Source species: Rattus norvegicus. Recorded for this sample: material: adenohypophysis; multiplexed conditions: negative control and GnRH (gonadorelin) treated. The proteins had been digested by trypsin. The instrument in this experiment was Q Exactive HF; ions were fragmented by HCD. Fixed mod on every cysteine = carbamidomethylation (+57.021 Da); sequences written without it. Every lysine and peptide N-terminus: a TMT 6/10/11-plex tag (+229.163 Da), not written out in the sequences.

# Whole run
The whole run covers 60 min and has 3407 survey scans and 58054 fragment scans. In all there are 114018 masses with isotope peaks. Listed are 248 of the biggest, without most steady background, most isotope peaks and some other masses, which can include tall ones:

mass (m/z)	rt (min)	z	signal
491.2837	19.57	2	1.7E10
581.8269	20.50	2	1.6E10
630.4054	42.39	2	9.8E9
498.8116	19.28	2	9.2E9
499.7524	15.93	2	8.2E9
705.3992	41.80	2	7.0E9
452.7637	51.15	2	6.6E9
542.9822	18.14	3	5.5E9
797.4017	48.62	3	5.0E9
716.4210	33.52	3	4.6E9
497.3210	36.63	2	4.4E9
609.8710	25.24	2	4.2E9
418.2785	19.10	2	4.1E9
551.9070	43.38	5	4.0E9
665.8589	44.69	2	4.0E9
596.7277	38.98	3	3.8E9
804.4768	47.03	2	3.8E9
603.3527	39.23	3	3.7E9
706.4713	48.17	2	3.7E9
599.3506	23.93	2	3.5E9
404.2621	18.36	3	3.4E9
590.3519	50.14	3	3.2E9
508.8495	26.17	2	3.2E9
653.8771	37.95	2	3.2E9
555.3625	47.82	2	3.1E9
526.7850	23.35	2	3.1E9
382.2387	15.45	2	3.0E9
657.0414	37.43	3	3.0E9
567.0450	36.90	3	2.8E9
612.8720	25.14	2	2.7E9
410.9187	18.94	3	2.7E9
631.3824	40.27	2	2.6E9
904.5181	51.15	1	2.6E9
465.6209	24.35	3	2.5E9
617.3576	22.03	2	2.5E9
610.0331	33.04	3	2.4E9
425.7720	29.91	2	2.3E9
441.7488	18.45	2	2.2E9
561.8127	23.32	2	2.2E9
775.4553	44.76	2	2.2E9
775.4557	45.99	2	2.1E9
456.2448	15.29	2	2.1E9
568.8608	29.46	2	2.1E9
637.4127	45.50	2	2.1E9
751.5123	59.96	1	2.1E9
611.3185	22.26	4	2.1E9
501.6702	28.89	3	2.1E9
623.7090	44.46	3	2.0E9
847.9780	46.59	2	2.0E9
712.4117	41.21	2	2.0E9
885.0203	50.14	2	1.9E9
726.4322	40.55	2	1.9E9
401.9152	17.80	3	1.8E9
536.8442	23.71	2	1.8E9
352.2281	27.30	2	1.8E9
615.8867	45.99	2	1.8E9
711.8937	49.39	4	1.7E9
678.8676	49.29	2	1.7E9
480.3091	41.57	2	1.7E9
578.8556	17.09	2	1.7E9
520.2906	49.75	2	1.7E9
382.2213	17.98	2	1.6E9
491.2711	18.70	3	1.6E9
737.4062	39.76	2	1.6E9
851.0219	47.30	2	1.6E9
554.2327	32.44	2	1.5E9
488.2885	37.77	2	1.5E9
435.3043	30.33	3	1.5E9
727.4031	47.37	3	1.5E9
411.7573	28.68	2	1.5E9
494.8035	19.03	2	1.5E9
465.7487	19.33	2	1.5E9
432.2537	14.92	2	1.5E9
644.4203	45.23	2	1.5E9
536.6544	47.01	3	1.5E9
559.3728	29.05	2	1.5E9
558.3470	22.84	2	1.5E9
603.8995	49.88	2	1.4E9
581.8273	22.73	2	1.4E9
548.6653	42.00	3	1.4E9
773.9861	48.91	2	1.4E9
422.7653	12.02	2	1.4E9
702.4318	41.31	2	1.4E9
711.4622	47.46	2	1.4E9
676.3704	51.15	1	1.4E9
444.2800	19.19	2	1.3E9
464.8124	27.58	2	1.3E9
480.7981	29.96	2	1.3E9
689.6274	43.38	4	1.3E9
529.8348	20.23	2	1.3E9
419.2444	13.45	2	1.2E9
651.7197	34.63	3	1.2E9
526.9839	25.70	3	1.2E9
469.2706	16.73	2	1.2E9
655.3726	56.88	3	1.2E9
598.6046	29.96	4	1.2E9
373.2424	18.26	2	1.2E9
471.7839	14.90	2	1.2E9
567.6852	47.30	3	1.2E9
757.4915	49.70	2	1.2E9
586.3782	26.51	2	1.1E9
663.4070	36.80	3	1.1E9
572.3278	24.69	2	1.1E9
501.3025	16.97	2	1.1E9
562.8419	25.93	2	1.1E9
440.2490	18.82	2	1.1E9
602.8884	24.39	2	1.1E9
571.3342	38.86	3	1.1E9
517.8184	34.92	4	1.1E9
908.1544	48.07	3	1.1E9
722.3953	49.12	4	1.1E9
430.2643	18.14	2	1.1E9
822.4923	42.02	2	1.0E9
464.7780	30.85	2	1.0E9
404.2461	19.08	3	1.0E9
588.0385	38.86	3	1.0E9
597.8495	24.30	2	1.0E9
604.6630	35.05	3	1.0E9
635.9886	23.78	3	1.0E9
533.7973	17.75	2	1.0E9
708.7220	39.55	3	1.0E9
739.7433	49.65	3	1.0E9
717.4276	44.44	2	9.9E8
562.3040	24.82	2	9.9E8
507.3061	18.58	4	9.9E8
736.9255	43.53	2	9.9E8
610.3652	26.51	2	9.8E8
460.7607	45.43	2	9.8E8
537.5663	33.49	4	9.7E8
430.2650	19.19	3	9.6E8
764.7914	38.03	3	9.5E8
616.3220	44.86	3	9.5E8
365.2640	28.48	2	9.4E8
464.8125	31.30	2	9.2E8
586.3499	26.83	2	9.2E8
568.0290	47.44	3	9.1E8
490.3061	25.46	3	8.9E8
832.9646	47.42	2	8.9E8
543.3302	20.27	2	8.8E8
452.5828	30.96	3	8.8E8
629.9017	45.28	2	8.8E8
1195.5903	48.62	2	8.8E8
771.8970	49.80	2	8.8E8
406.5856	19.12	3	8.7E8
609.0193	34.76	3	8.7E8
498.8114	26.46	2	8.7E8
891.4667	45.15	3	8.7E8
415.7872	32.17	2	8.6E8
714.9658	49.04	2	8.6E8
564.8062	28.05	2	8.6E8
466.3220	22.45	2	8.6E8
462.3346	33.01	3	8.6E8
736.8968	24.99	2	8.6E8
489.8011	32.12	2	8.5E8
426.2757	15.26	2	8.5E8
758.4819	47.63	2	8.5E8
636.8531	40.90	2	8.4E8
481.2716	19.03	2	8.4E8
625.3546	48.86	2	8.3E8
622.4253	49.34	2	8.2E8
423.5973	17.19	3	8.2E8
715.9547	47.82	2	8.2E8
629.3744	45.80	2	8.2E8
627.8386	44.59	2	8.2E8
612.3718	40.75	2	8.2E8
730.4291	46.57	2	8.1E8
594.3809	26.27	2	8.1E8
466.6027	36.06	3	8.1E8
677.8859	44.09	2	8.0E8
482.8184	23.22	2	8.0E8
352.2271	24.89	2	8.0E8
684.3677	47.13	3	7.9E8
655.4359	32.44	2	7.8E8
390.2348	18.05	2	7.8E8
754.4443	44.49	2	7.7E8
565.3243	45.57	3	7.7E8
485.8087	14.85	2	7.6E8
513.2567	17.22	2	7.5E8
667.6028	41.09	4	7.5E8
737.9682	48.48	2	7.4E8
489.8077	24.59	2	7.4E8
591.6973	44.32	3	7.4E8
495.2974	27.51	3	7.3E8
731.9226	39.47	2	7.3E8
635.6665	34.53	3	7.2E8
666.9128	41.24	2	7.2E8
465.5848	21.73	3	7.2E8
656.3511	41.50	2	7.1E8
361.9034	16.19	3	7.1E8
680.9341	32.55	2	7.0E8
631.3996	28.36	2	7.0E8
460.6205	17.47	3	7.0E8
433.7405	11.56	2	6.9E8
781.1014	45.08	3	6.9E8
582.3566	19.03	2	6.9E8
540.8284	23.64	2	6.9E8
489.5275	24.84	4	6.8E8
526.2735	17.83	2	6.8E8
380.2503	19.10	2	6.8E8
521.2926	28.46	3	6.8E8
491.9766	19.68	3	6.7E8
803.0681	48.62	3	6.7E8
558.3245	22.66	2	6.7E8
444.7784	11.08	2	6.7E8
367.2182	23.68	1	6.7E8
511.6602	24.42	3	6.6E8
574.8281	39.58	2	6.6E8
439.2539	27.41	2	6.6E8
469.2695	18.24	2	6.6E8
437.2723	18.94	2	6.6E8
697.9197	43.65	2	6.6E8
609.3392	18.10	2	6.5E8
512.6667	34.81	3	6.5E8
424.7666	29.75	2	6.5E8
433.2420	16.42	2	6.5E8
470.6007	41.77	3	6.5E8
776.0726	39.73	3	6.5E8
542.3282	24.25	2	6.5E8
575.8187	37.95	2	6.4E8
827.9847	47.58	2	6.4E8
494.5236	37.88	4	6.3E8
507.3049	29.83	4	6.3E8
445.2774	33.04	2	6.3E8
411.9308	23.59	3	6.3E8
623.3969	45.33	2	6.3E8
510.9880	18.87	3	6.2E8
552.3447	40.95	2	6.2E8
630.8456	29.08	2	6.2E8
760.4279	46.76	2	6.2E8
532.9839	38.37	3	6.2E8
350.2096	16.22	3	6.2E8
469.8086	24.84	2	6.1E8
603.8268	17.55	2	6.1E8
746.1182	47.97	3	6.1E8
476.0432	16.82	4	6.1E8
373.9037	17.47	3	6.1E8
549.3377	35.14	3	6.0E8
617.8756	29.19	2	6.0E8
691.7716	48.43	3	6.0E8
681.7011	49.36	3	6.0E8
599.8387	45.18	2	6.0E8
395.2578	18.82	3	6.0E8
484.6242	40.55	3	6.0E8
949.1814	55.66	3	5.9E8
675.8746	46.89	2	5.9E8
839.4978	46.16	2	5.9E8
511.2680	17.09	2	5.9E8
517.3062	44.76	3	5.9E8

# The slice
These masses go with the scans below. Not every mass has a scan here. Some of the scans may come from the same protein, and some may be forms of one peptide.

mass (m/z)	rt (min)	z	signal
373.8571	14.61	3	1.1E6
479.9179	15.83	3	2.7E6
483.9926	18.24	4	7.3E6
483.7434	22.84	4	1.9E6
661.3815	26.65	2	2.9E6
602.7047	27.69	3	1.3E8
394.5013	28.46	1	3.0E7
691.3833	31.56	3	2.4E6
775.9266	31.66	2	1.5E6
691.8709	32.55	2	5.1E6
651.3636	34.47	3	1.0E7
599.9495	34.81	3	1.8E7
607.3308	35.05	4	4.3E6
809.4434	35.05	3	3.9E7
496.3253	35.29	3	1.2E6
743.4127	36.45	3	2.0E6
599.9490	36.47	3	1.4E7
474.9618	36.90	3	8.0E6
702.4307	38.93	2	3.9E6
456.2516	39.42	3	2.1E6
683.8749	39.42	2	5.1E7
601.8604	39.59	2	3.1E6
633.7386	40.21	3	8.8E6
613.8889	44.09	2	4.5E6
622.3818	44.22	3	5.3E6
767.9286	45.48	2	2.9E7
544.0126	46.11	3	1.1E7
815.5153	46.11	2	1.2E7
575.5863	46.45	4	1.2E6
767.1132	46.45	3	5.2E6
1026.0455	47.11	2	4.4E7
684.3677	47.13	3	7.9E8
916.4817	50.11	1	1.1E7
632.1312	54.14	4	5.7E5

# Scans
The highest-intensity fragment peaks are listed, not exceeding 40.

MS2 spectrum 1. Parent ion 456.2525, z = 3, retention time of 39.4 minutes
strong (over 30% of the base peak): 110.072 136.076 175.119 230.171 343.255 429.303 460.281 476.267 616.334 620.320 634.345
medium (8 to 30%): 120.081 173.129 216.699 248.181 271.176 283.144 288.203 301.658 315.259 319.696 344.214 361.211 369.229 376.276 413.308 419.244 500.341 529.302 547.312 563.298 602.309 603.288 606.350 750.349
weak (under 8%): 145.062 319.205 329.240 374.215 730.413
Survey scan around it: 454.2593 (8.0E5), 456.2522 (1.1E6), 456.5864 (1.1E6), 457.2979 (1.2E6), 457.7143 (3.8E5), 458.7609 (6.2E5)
Leading candidate: MVSSLGSGMIR (secure, 99%)
From: Phosphatidylinositol-3-phosphatase SAC1 (Sacm1l, Q9ES21)
Matched peaks:
620.320 → y6
634.345 → b4
616.334 → b4-H2O
460.281 → b2
230.171 → intact tag
175.119 → y1
476.267 → y4
547.312 → b3
603.288 → y6-NH3
563.298 → y5
602.309 → y6-H2O
361.211 → b1
529.302 → b3-H2O
606.350 → a4
301.658 → y6-H2O^2+
288.203 → y2
271.176 → y2-NH3
419.244 → y3
145.062 → int. GS

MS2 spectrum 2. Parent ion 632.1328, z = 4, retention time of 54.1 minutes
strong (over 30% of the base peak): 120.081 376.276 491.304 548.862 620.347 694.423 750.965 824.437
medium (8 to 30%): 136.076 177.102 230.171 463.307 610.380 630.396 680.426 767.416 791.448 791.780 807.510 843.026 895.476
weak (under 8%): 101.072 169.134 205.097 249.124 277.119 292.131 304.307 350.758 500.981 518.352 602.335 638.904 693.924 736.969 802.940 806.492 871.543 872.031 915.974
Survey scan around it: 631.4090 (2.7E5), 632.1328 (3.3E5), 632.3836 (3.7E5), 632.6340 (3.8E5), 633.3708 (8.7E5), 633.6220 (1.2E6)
Leading candidate: no reliable match

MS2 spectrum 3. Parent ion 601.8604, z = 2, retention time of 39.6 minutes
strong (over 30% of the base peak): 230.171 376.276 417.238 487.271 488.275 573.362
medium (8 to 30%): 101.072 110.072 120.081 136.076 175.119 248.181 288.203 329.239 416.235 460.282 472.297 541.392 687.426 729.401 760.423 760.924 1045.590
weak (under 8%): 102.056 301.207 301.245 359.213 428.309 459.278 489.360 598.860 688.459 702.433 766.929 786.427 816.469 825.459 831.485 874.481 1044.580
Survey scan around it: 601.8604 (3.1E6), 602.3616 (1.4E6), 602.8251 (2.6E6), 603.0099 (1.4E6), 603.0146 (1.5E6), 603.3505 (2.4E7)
Leading candidate: VTLSGPPFR (probable, 90%)
From: Ferric-chelate reductase 1 (Frrs1, A0A8I6A9S0)
Matched peaks:
230.171 → intact tag
120.081 → imm. F
175.119 → y1
329.239 → b1
687.426 → b5
874.481 → y8
301.245 → a1

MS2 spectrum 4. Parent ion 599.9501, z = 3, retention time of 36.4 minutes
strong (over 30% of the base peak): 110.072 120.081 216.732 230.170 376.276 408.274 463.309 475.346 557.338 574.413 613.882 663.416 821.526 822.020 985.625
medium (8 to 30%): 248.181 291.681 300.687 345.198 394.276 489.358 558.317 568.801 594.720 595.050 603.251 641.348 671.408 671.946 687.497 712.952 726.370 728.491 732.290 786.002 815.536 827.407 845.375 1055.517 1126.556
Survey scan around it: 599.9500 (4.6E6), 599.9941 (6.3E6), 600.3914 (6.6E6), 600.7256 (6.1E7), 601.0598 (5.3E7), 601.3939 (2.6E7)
Leading candidate: AAM[Oxidation]ADTFLEHMCR (uncertain, 55%)
From: Pyruvate kinase PKM (Pkm, P11980), if the peptide is right
Matched peaks:
230.170 → intact tag
110.072 → imm. H
120.081 → imm. F
732.290 → y5
603.251 → y4
845.375 → y6
641.348 → b5-CH4SO

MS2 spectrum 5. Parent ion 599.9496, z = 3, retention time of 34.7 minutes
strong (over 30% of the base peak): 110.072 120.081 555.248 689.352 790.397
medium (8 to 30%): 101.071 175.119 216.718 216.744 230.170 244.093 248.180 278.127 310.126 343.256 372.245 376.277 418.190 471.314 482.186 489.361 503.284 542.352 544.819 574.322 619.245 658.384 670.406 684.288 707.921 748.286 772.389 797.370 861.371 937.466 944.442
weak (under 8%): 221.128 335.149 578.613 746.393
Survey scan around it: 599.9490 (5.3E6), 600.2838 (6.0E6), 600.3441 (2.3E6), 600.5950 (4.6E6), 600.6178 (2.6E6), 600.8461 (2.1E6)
Leading candidate: AAMADTFLEHM[Oxidation]CR (secure, 99%)
From: Pyruvate kinase PKM (Pkm, P11980)
Matched peaks:
120.081 → imm. F
689.352 → b5
790.397 → b6
110.072 → imm. H
555.248 → y8^2+
684.288 → y5-CH4SO
230.170 → intact tag
797.370 → y6-CH4SO
772.389 → b6-H2O
937.466 → b7
619.245 → y4
503.284 → b3
748.286 → y5
574.322 → b4
418.190 → y3-CH4SO
278.127 → y4-CH4SO^2+
861.371 → y6
175.119 → y1
372.245 → b2
310.126 → y4^2+
482.186 → y3
944.442 → y7-CH4SO
578.613 → precursor-CH4SO^3+
335.149 → y2

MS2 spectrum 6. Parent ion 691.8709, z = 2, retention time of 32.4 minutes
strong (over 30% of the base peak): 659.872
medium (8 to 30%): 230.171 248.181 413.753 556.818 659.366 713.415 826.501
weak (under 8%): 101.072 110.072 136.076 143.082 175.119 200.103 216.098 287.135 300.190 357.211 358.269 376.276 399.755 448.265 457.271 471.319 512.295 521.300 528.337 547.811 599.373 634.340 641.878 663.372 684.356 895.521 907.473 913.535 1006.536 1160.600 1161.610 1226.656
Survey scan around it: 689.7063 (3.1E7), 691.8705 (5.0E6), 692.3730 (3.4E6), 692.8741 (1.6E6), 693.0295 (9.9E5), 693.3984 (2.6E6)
Leading candidate: M[Oxidation]VSSLGSGMIR (probable, 90%)
From: Phosphatidylinositol-3-phosphatase SAC1 (Sacm1l, Q9ES21)
Matched peaks:
659.872 → precursor-CH4SO^2+
230.171 → intact tag
175.119 → y1
907.473 → b7
1006.536 → y10

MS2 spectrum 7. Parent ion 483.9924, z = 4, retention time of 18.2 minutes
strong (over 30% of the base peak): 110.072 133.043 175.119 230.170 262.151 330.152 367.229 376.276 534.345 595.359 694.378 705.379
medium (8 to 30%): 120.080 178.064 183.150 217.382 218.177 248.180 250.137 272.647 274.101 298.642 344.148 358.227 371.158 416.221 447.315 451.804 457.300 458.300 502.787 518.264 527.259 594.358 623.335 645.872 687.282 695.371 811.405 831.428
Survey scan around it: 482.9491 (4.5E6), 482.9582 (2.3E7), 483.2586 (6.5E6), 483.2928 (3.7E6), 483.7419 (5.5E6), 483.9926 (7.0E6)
Leading candidate: HCCPIGFHCSAK via the M+1 peak (secure, 99%)
From: Progranulin (Grn, P23785)
Matched peaks:
110.072 → imm. H
133.043 → imm. C(cam)
230.170 → intact tag
534.345 → y3
367.229 → b1
694.378 → y4
376.276 → y1
447.315 → y2
527.259 → b2
623.335 → y9^2+
120.080 → imm. F
344.148 → b3^2+
416.221 → y5^2+
518.264 → y7^2+
831.428 → y5

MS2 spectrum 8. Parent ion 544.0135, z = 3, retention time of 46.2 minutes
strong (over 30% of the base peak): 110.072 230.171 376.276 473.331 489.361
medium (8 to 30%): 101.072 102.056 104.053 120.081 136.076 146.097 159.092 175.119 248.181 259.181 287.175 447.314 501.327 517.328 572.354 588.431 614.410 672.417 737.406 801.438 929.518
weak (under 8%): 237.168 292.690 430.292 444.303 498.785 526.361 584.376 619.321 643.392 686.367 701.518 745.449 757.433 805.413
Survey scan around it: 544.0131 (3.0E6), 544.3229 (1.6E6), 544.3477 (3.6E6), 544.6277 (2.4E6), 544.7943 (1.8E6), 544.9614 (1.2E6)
Leading candidate: TIVEEQLVLK (secure, 99%)
From: Complex I assembly factor ACAD9, mitochondrial (Acad9, B1WC61)
Matched peaks:
376.276 → y1
489.361 → y2
230.171 → intact tag
588.431 → y3
672.417 → b4
102.056 → imm. E
929.518 → b6
101.072 → imm. Q
701.518 → y4
444.303 → b2

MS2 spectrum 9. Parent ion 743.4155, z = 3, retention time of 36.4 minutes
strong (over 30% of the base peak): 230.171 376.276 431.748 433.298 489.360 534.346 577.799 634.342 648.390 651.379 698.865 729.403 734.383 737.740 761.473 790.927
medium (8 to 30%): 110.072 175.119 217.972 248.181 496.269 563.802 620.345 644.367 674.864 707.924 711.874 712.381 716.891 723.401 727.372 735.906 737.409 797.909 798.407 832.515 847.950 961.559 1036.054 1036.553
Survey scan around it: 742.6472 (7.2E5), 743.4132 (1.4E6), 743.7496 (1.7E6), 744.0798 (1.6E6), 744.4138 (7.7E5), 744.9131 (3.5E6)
Leading candidate: KCDEYIEALNTGK (secure, 99%)
From: DNA-directed RNA polymerase subunit (Polr3a, A0ABK0KWI8)
Matched peaks:
734.383 → b8^2+
698.865 → b7^2+
648.390 → y4
230.171 → intact tag
737.740 → precursor-NH3^3+
431.748 → b3^2+
534.346 → y3
577.799 → b5^2+
376.276 → y1
433.298 → y2
634.342 → b6^2+
761.473 → y5
790.927 → b9^2+
496.269 → b4^2+
832.515 → y6
961.559 → y7
737.409 → precursor-H2O^3+
847.950 → b10^2+

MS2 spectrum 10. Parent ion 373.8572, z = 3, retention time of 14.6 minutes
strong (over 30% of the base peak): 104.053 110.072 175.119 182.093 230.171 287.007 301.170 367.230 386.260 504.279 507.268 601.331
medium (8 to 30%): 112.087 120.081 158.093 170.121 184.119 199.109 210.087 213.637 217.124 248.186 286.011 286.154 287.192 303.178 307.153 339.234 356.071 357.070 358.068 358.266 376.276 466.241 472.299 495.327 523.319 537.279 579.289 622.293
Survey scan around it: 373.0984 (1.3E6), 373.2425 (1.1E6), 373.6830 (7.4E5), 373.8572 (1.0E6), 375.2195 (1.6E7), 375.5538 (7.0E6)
Leading candidate: HMDGFQR (secure, 98%)
From: Phosphatidylinositol-3-phosphatase SAC1 (Sacm1l, Q9ES21)
Matched peaks:
110.072 → imm. H
230.171 → intact tag
175.119 → y1
367.230 → b1
104.053 → imm. M
507.268 → y4
622.293 → y5
158.093 → y1-NH3
120.081 → imm. F
307.153 → b3^2+
339.234 → a1
112.087 → imm. R-NH3
184.119 → b1^2+
303.178 → y2
286.154 → y2-NH3

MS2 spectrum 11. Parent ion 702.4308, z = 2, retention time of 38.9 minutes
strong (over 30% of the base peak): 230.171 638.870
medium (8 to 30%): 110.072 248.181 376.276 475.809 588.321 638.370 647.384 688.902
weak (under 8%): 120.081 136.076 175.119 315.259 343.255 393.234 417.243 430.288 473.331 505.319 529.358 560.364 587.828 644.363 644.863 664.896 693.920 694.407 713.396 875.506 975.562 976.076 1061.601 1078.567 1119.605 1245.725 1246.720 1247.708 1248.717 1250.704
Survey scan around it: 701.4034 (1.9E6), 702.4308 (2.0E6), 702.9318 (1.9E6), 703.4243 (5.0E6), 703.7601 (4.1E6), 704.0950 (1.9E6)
Leading candidate: ISVLQEEK (uncertain, 55%) or LSVLQEEK (outside chance, 30%)
These differ only by I and L, which have the same mass.
From: KN motif and ankyrin repeat domains 1 (Kank1, A0A8I6GML0)
Matched peaks under the best match:
230.171 → intact tag
376.276 → y1
343.255 → b1
1061.601 → y7
529.358 → b3
875.506 → y5
505.319 → y2
430.288 → b2
693.920 → precursor-NH3^2+
315.259 → a1

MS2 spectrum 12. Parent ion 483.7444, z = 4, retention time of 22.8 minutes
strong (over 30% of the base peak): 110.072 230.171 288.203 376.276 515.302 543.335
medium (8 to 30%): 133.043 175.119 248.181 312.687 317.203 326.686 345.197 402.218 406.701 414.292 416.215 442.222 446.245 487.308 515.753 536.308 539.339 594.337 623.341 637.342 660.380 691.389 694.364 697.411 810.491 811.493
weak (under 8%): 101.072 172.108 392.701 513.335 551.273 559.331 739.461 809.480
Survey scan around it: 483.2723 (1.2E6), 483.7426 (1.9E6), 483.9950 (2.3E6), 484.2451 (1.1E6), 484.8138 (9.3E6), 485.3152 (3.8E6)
Leading candidate: HCCPIGFHCSAK (uncertain, 50%)
From: Progranulin (Grn, P23785), if the peptide is right
Matched peaks:
110.072 → imm. H
376.276 → y1
230.171 → intact tag
623.341 → y9^2+
694.364 → y4
133.043 → imm. C(cam)
416.215 → y5^2+
551.273 → b7^2+

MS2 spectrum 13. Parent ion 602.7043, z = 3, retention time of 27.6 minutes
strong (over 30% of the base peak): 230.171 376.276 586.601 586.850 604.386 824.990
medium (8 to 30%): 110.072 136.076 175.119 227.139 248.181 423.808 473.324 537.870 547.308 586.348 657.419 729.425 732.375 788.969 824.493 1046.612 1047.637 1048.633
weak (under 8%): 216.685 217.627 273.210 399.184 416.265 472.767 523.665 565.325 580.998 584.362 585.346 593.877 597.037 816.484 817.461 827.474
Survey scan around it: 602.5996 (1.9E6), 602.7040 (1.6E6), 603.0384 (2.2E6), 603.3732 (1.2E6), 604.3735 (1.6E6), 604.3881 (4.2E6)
Leading candidate: GSGTAEVELKK (probable, 90%)
From: Pyruvate kinase PKM (Pkm, P11980)
Matched peaks:
230.171 → intact tag
376.276 → y1
732.375 → b6
537.870 → y5^2+
423.808 → y3^2+
597.037 → precursor-NH3^3+
593.877 → y6-NH3^2+

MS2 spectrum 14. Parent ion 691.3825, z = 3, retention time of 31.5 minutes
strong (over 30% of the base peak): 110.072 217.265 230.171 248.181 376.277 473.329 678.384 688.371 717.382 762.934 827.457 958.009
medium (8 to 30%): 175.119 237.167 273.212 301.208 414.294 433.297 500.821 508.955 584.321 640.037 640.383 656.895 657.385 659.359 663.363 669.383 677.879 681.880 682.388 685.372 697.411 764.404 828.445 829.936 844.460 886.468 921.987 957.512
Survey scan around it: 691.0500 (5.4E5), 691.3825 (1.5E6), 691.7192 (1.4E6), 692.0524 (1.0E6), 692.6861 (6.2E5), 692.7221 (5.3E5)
Leading candidate: AIMGN[Deamidated]GKEDYTGK (secure, 98%)
From: Spermine synthase (Sms, Q3MIE9)
Matched peaks:
678.384 → y8^2+
230.171 → intact tag
717.382 → b5
376.277 → y1
688.371 → b9^2+
697.411 → y4
301.208 → b1
414.294 → b2
659.359 → int. N[Deamidated]GKE
829.936 → y11^2+
886.468 → y12^2+
273.212 → a1
669.383 → y8-H2O^2+
764.404 → y10^2+
433.297 → y2

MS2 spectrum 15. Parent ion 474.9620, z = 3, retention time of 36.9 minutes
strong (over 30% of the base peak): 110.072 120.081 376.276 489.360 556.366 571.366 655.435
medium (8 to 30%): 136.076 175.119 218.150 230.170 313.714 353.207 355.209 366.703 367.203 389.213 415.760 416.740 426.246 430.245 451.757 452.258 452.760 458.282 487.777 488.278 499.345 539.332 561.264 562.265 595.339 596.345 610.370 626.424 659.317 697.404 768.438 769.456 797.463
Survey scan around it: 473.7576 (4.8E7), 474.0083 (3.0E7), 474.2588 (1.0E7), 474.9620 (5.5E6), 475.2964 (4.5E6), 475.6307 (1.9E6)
Leading candidate: DLLPEHLK (secure, 98%)
From: Class E basic helix-loop-helix protein 40 (Bhlhe40, O35780) (or a close relative)
Matched peaks:
110.072 → imm. H
376.276 → y1
489.360 → y2
571.366 → b3
797.463 → b5
313.714 → y3^2+
230.170 → intact tag
458.282 → b2
626.424 → y3

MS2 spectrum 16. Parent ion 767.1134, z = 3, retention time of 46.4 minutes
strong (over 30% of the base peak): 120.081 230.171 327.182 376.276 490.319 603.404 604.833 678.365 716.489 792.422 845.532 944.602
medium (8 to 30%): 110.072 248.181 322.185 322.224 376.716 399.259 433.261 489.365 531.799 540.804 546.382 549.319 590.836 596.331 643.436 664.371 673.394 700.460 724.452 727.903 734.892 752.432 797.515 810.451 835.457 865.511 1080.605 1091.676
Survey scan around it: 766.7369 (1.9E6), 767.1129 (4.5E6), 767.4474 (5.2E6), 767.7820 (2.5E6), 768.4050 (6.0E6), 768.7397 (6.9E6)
Leading candidate: TQHGVLSQQFVELINK (secure, 99%)
From: Syntaxin-4 (Stx4, Q08850)
Matched peaks:
604.833 → b9^2+
490.319 → y2
376.276 → y1
603.404 → y3
845.532 → y5
230.171 → intact tag
678.365 → b10^2+
716.489 → y4
944.602 → y6
327.182 → b4^2+
120.081 → imm. F
792.422 → b12^2+
376.716 → b5^2+
752.432 → b5
865.511 → b6
540.804 → b8^2+
596.331 → b3
727.903 → b11^2+
110.072 → imm. H
531.799 → b8-H2O^2+
1091.676 → y7
433.261 → b6^2+
1080.605 → b8

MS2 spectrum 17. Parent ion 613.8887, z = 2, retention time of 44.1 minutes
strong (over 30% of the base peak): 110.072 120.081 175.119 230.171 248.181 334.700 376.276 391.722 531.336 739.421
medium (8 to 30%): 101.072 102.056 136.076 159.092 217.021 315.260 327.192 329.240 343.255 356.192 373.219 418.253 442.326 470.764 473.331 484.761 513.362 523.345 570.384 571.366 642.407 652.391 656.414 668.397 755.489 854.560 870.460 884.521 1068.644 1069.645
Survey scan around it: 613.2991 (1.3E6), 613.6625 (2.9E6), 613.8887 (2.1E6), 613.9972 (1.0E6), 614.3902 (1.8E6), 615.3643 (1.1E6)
Leading candidate: LVEALVPTR (secure, 99%)
From: KN motif and ankyrin repeat domains 1 (Kank1, A0A8I6GML0)
Matched peaks:
230.171 → intact tag
175.119 → y1
755.489 → b5
343.255 → b1
356.192 → y3-NH3
854.560 → b6
884.521 → y8
642.407 → b4
571.366 → b3
102.056 → imm. E
656.414 → y6
442.326 → b2
315.260 → a1
373.219 → y3

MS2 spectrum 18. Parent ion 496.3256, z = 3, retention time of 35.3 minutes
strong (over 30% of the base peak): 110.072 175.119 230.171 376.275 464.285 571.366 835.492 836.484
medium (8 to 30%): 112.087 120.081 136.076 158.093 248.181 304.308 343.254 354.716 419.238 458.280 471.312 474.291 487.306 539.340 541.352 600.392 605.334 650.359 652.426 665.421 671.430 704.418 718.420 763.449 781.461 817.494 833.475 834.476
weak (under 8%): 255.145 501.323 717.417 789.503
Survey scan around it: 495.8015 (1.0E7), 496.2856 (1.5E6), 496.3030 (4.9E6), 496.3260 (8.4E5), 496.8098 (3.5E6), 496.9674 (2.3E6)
Leading candidate: unknown

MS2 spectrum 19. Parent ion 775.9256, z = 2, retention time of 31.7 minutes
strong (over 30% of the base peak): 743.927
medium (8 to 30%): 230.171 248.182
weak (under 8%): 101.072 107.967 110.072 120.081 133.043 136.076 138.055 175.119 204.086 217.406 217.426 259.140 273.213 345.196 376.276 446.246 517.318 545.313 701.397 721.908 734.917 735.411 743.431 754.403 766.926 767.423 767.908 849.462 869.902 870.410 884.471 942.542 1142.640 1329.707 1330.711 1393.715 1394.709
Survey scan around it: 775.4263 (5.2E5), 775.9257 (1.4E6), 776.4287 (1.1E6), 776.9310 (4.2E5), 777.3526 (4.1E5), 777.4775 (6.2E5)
Leading candidate: DTVM[Oxidation]QQLLTTR (probable, 90%)
From: Plasmalemma vesicle-associated protein (Plvap, Q9WV78)
Matched peaks:
743.927 → precursor-CH4SO^2+
230.171 → intact tag
175.119 → y1
517.318 → a3
345.196 → b1
767.423 → precursor-NH3^2+
766.926 → precursor-H2O^2+
545.313 → b3
101.072 → imm. Q
446.246 → b2
259.140 → y2-NH3
884.471 → b6-CH4SO
942.542 → y8-CH4SO

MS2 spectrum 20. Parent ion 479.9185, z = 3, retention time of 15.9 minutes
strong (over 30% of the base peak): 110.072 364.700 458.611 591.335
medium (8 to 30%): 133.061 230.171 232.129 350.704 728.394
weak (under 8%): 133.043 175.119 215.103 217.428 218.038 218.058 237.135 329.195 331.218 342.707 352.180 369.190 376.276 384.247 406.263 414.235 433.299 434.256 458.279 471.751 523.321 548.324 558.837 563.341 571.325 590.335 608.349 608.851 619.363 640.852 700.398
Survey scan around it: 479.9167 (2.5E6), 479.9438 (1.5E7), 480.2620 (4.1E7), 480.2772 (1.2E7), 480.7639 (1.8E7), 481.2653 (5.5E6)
Leading candidate: GFHCSADGK via the M+1 peak (favoured, 70%)
From: Progranulin (Grn, P23785), if the peptide is right
Matched peaks:
110.072 → imm. H
230.171 → intact tag
433.299 → y2
434.256 → b2
376.276 → y1
571.325 → b3
548.324 → y3
619.363 → y4
133.043 → imm. C(cam)
406.263 → a2

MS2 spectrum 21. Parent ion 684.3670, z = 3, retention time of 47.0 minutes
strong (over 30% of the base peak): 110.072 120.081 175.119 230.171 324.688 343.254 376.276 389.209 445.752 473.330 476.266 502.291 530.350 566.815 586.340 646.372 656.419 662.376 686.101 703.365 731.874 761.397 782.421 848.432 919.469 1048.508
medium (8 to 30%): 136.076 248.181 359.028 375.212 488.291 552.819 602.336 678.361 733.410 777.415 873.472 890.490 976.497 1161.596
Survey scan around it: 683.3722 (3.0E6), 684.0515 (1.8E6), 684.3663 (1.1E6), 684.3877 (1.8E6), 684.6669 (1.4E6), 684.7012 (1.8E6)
Leading candidate: RFDEILEASDGIMVAR (secure, 99%)
From: Pyruvate kinase PKM (Pkm, P11980)
Matched peaks:
566.815 → b7^2+
646.372 → y6
389.209 → b4^2+
324.688 → b3^2+
230.171 → intact tag
120.081 → imm. F
175.119 → y1
919.469 → y9
848.432 → y8
445.752 → b5^2+
502.291 → b6^2+
761.397 → y7
1048.508 → y10
476.266 → y4
731.874 → b11^2+
703.365 → b10^2+
602.336 → b8^2+
777.415 → b4
873.472 → b5-NH3
890.490 → b5
678.361 → precursor-H2O^3+
1161.596 → y11

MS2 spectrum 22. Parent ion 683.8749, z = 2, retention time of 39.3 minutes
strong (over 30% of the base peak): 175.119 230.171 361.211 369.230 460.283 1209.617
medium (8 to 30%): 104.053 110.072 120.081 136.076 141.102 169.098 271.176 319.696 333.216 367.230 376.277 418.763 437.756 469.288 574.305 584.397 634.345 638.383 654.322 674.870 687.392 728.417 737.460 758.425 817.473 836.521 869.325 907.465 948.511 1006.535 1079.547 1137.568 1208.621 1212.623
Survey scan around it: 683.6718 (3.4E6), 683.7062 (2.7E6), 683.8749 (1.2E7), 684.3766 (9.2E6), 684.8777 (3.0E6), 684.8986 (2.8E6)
The same neutral mass as scan 1, at another charge and at about the same time. Shared peaks include scan 1's b1, b2, b4 and y1.
Leading candidate: MVSSLGSGMIR (secure, 99%)
From: Phosphatidylinositol-3-phosphatase SAC1 (Sacm1l, Q9ES21)
Matched peaks:
460.283 → b2
230.171 → intact tag
175.119 → y1
361.211 → b1
1006.535 → y10
907.465 → y9
1079.547 → b9
948.511 → b8
104.053 → imm. M
674.870 → precursor-H2O^2+
333.216 → a1
271.176 → y2-NH3
634.345 → b4
Another precursor seems to contribute: AASDIAMTELPPTHPIR, 3+, precursor 683.71. Ions: b4 574.305, b5 687.392, b6 758.425, y7 817.473

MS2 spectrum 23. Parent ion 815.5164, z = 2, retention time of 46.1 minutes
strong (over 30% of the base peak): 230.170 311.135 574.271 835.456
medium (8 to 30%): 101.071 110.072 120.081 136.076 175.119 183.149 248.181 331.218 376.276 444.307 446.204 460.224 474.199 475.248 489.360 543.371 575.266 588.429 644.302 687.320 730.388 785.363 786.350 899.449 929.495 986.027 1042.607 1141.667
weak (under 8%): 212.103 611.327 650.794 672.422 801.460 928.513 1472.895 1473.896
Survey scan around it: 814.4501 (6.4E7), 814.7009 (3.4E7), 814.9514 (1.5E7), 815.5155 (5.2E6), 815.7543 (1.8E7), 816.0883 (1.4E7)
Same neutral mass as scan 8, in a different charge state and at about the same time. The peaks in common include that scan's b2, b4, y1, y2 and y3.
Leading candidate: TIVEEQLVLK (secure, 99%)
From: Complex I assembly factor ACAD9, mitochondrial (Acad9, B1WC61)
Matched peaks:
230.170 → intact tag
376.276 → y1
101.071 → imm. Q
489.360 → y2
331.218 → b1
444.307 → b2
588.429 → y3
543.371 → b3
1042.607 → b7
1141.667 → b8
801.460 → b5
672.422 → b4

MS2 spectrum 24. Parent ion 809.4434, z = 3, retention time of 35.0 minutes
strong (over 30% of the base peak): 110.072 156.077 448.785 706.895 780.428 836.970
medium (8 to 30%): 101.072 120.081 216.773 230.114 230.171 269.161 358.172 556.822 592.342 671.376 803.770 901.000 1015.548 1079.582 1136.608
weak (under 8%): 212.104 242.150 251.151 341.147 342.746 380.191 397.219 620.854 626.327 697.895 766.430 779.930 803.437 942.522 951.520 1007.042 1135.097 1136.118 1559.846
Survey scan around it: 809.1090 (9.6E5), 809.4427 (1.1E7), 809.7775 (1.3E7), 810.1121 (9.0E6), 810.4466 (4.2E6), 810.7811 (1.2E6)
Leading candidate: PKPDSEAGTAFIQTQQLH (secure, 99%)
From: Pyruvate kinase PKM (Pkm, P11980)
Matched peaks:
156.077 → y1
780.428 → b11^2+
448.785 → b4^2+
706.895 → b10^2+
836.970 → b12^2+
110.072 → imm. H
269.161 → y2
901.000 → b13^2+
671.376 → b9^2+
803.770 → precursor-NH3^3+
101.072 → imm. Q
1079.582 → b16^2+
230.171 → intact tag
1015.548 → b15^2+
358.172 → int. QTQ
556.822 → b6^2+
230.114 → int. QT
592.342 → b7^2+
120.081 → imm. F
626.327 → y5
942.522 → b14-H2O^2+
1136.118 → b17^2+
380.191 → y3-NH3
620.854 → b8^2+
951.520 → b14^2+
397.219 → y3
803.437 → precursor-H2O^3+
697.895 → b10-H2O^2+
212.104 → int. QT-H2O
242.150 → int. IQ
342.746 → b2^2+
1007.042 → b15-NH3^2+
251.151 → y2-H2O
1559.846 → b11

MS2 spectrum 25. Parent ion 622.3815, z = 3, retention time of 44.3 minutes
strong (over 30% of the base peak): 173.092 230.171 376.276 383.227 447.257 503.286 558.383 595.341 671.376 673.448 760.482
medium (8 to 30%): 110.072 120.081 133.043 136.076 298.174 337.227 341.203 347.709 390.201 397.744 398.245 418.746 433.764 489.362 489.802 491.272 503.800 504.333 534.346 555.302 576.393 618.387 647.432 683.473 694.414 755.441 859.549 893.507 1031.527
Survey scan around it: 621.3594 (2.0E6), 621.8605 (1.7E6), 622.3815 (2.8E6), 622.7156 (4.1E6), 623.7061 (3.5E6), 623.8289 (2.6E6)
Leading candidate: LN[Deamidated]HVAAGLVSPSLK (probable, 95%)
From: Serine and arginine rich splicing factor 11 (Srsf11, A0ABK0LAC0)
Matched peaks:
447.257 → b7^2+
673.448 → y4
376.276 → y1
230.171 → intact tag
558.383 → y3-H2O
760.482 → y5
595.341 → b3
383.227 → b5^2+
347.709 → b4^2+
110.072 → imm. H
298.174 → b3^2+
418.746 → b6^2+
576.393 → y3
489.362 → y2
337.227 → y4^2+
503.800 → b8^2+
859.549 → y6
893.507 → b7
694.414 → b4

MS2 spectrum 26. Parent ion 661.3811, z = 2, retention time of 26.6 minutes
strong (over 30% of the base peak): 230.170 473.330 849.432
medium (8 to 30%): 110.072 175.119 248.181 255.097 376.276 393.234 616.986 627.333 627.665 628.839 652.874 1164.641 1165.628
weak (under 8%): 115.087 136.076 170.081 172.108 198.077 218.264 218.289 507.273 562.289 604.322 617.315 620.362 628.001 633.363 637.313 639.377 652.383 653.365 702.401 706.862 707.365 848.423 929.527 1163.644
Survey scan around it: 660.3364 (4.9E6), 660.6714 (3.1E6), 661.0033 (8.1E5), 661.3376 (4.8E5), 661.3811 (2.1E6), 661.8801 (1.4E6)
Leading candidate: YNINDPK (secure, 98%)
From: KN motif and ankyrin repeat domains 1 (Kank1, A0A8I6GML0)
Matched peaks:
473.330 → y2
849.432 → b5
230.170 → intact tag
376.276 → y1
393.234 → b1
507.273 → b2
702.401 → y4
620.362 → b3
929.527 → y6
136.076 → imm. Y

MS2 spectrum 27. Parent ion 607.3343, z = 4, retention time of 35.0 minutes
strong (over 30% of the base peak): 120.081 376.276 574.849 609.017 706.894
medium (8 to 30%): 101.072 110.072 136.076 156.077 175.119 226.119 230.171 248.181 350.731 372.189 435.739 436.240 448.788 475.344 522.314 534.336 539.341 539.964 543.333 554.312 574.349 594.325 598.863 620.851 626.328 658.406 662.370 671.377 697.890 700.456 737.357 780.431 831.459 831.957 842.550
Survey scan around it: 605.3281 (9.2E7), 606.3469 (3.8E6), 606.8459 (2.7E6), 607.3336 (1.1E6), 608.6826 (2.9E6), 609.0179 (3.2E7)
Same neutral mass as scan 24, in a different charge state and at about the same time. Shared peaks include that scan's b4^2+, b8^2+, b9^2+, b10^2+, b11^2+, y1 and y5.
Leading candidate: PKPDSEAGTAFIQTQQLH (probable, 90%)
From: Pyruvate kinase PKM (Pkm, P11980)
Matched peaks:
120.081 → imm. F
706.894 → b10^2+
230.171 → intact tag
110.072 → imm. H
671.377 → b9^2+
780.431 → b11^2+
697.890 → b10-H2O^2+
662.370 → b9-H2O^2+
156.077 → y1
737.357 → y6-NH3
101.072 → imm. Q
448.788 → b4^2+
626.328 → y5
620.851 → b8^2+

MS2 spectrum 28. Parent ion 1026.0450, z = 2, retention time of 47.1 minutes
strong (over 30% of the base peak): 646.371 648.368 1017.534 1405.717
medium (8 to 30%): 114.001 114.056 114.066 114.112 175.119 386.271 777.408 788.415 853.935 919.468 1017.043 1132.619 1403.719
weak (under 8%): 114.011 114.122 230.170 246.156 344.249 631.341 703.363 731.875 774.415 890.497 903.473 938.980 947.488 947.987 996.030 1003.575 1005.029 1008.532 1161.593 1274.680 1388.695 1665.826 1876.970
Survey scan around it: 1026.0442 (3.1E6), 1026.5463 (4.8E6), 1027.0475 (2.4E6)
The same neutral mass as scan 21, in a different charge state and at about the same time. Recurring here: that scan's b4, b5, b10^2+, b11^2+, y1, y6, y9 and y11.
Leading candidate: RFDEILEASDGIMVAR (secure, 99%)
From: Pyruvate kinase PKM (Pkm, P11980)
Matched peaks:
646.371 → y6
1017.534 → precursor-NH3^2+
648.368 → b3
1405.717 → b10
175.119 → y1
1017.043 → precursor-H2O^2+
1403.719 → y13
919.468 → y9
386.271 → b1
777.408 → b4
1132.619 → b7
853.935 → b13^2+
788.415 → b12^2+
1274.680 → y12
938.980 → b15^2+
230.170 → intact tag
731.875 → b11^2+
1665.826 → y15
903.473 → b14^2+
1876.970 → b15
703.363 → b10^2+
631.341 → b3-NH3
1003.575 → b6
246.156 → y2
1388.695 → b10-NH3
1161.593 → y11
890.497 → b5

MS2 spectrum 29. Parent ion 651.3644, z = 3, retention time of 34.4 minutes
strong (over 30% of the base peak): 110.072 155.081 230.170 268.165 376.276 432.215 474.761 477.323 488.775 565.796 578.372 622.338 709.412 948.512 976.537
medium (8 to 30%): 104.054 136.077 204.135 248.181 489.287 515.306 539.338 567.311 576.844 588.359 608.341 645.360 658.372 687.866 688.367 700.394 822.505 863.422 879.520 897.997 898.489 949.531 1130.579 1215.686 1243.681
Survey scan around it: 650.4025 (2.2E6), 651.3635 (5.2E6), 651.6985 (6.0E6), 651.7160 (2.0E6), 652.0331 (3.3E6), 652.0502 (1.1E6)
Leading candidate: RTCESLPGIMTTK (secure, 99%)
From: Plasmalemma vesicle-associated protein (Plvap, Q9WV78)
Matched peaks:
578.372 → y3
709.412 → y4
976.537 → precursor^2+
477.323 → y2
565.796 → b8^2+
376.276 → y1
230.170 → intact tag
622.338 → b9^2+
432.215 → b5^2+
155.081 → int. PG
268.165 → int. LPG
1130.579 → b8
879.520 → y6
863.422 → b5
645.360 → precursor-H2O^3+
1243.681 → b9
822.505 → y5
688.367 → b10^2+ isotope
687.866 → b10^2+
104.054 → imm. M

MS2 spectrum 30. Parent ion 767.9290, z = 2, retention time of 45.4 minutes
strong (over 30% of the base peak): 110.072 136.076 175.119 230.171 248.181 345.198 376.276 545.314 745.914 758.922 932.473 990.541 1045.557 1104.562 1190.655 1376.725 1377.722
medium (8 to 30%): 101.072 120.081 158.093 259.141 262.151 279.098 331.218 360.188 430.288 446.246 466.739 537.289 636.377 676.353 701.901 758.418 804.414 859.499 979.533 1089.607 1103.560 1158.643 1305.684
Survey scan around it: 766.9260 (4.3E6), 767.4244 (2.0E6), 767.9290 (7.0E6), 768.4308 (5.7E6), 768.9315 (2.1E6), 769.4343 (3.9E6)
Relative to scan 19, the neutral mass is about 15.99 Da lighter. Shared peaks include that scan's b1, b2, b3 and y1.
Leading candidate: DTVMQQLLTTR (secure, 99%)
From: Plasmalemma vesicle-associated protein (Plvap, Q9WV78)
Matched peaks:
230.171 → intact tag
175.119 → y1
345.198 → b1
758.922 → precursor-H2O^2+
545.314 → b3
1190.655 → y10
932.473 → b6
990.541 → y8
1045.557 → b7
446.246 → b2
676.353 → b4
804.414 → b5
360.188 → y3-NH3
1158.643 → b8
1089.607 → y9
859.499 → y7
101.072 → imm. Q
259.141 → y2-NH3
158.093 → y1-NH3

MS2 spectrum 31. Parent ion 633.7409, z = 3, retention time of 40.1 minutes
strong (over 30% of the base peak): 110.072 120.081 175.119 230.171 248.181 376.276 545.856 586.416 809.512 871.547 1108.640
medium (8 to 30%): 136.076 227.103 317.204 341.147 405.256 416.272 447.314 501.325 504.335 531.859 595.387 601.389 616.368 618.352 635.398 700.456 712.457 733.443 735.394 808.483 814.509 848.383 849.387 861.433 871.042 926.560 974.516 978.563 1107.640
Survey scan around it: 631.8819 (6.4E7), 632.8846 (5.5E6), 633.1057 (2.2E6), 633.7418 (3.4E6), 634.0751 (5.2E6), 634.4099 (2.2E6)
Leading candidate: SVGLFKPPAAKP (probable, 90%)
From: Similar to RIKEN cDNA 2010011I20 (Predicted), isoform CRA_a (Fam210b, F7FD17)
Matched peaks:
230.171 → intact tag
545.856 → b6^2+
809.512 → y6
120.081 → imm. F
712.457 → y5
405.256 → y6^2+
317.204 → b1
416.272 → b2
733.443 → b5
Another precursor seems to contribute: VM[Oxidation]AAENIPENPLK, 3+, precursor 634.03. Ions: y1 376.276, y3 586.416, b4 618.352, y4 700.456, b6 861.433, b7 974.516

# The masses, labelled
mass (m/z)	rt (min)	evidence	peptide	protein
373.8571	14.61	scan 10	HMDGFQR	Sacm1l
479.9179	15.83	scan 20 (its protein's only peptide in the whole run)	GFHCSADGK via the M+1 peak (uncertain)	Grn, if the peptide is right (rests on one peptide)
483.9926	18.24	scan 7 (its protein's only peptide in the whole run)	HCCPIGFHCSAK via the M+1 peak	Grn (rests on one peptide)
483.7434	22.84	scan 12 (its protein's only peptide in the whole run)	HCCPIGFHCSAK (uncertain)	Grn, if the peptide is right (rests on one peptide)
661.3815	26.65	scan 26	YNINDPK	Kank1
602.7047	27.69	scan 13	GSGTAEVELKK	Pkm
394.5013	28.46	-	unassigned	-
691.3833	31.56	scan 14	AIMGN[Deamidated]GKEDYTGK	Sms
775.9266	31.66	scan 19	DTVM[Oxidation]QQLLTTR	Plvap
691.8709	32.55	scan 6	M[Oxidation]VSSLGSGMIR	Sacm1l
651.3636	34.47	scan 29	RTCESLPGIMTTK	Plvap
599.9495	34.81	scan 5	AAMADTFLEHM[Oxidation]CR	Pkm
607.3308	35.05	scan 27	PKPDSEAGTAFIQTQQLH	Pkm
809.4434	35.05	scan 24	PKPDSEAGTAFIQTQQLH	Pkm
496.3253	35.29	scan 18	unassigned	-
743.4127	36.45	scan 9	KCDEYIEALNTGK	Polr3a
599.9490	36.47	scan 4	AAM[Oxidation]ADTFLEHMCR (uncertain)	Pkm, if the peptide is right
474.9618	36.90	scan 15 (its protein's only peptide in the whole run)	DLLPEHLK	Bhlhe40 (or a close relative) (rests on one peptide)
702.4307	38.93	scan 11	ISVLQEEK (I or L uncertain)	Kank1
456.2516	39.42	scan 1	MVSSLGSGMIR	Sacm1l
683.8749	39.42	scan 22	MVSSLGSGMIR	Sacm1l
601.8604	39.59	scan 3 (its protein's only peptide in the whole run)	VTLSGPPFR	Frrs1 (rests on one peptide)
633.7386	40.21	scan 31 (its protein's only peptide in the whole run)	SVGLFKPPAAKP	Fam210b (rests on one peptide)
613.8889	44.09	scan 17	LVEALVPTR	Kank1
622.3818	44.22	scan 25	LN[Deamidated]HVAAGLVSPSLK	Srsf11
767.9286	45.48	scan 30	DTVMQQLLTTR	Plvap
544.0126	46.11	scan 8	TIVEEQLVLK	Acad9
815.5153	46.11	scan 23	TIVEEQLVLK	Acad9
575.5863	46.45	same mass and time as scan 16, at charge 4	TQHGVLSQQFVELINK	Stx4
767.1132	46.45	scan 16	TQHGVLSQQFVELINK	Stx4
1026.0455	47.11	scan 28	RFDEILEASDGIMVAR	Pkm
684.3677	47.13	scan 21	RFDEILEASDGIMVAR	Pkm
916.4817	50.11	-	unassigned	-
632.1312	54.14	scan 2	unassigned	-

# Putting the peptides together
- Scans 1, 6, 10 and 22: 2 peptides of Phosphatidylinositol-3-phosphatase SAC1 (Sacm1l, Q9ES21). These scans cover residues 284-290 and 324-334 of its 587 residues.
- Scans 5, 13, 21, 24, 27 and 28: 4 peptides of Pyruvate kinase PKM (Pkm, P11980). These scans cover residues 2-32, 126-136 and 279-294 of its 531 residues. Scan 4 may belong here too.
- Scans 11, 17 and 26: 3 peptides of KN motif and ankyrin repeat domains 1 (Kank1, A0A8I6GML0). These scans cover residues 320-327, 549-557 and 1135-1141 of its 1389 residues.
- Scans 19, 29 and 30: 2 peptides of Plasmalemma vesicle-associated protein (Plvap, Q9WV78). These scans cover residues 95-105 and 267-279 of its 438 residues.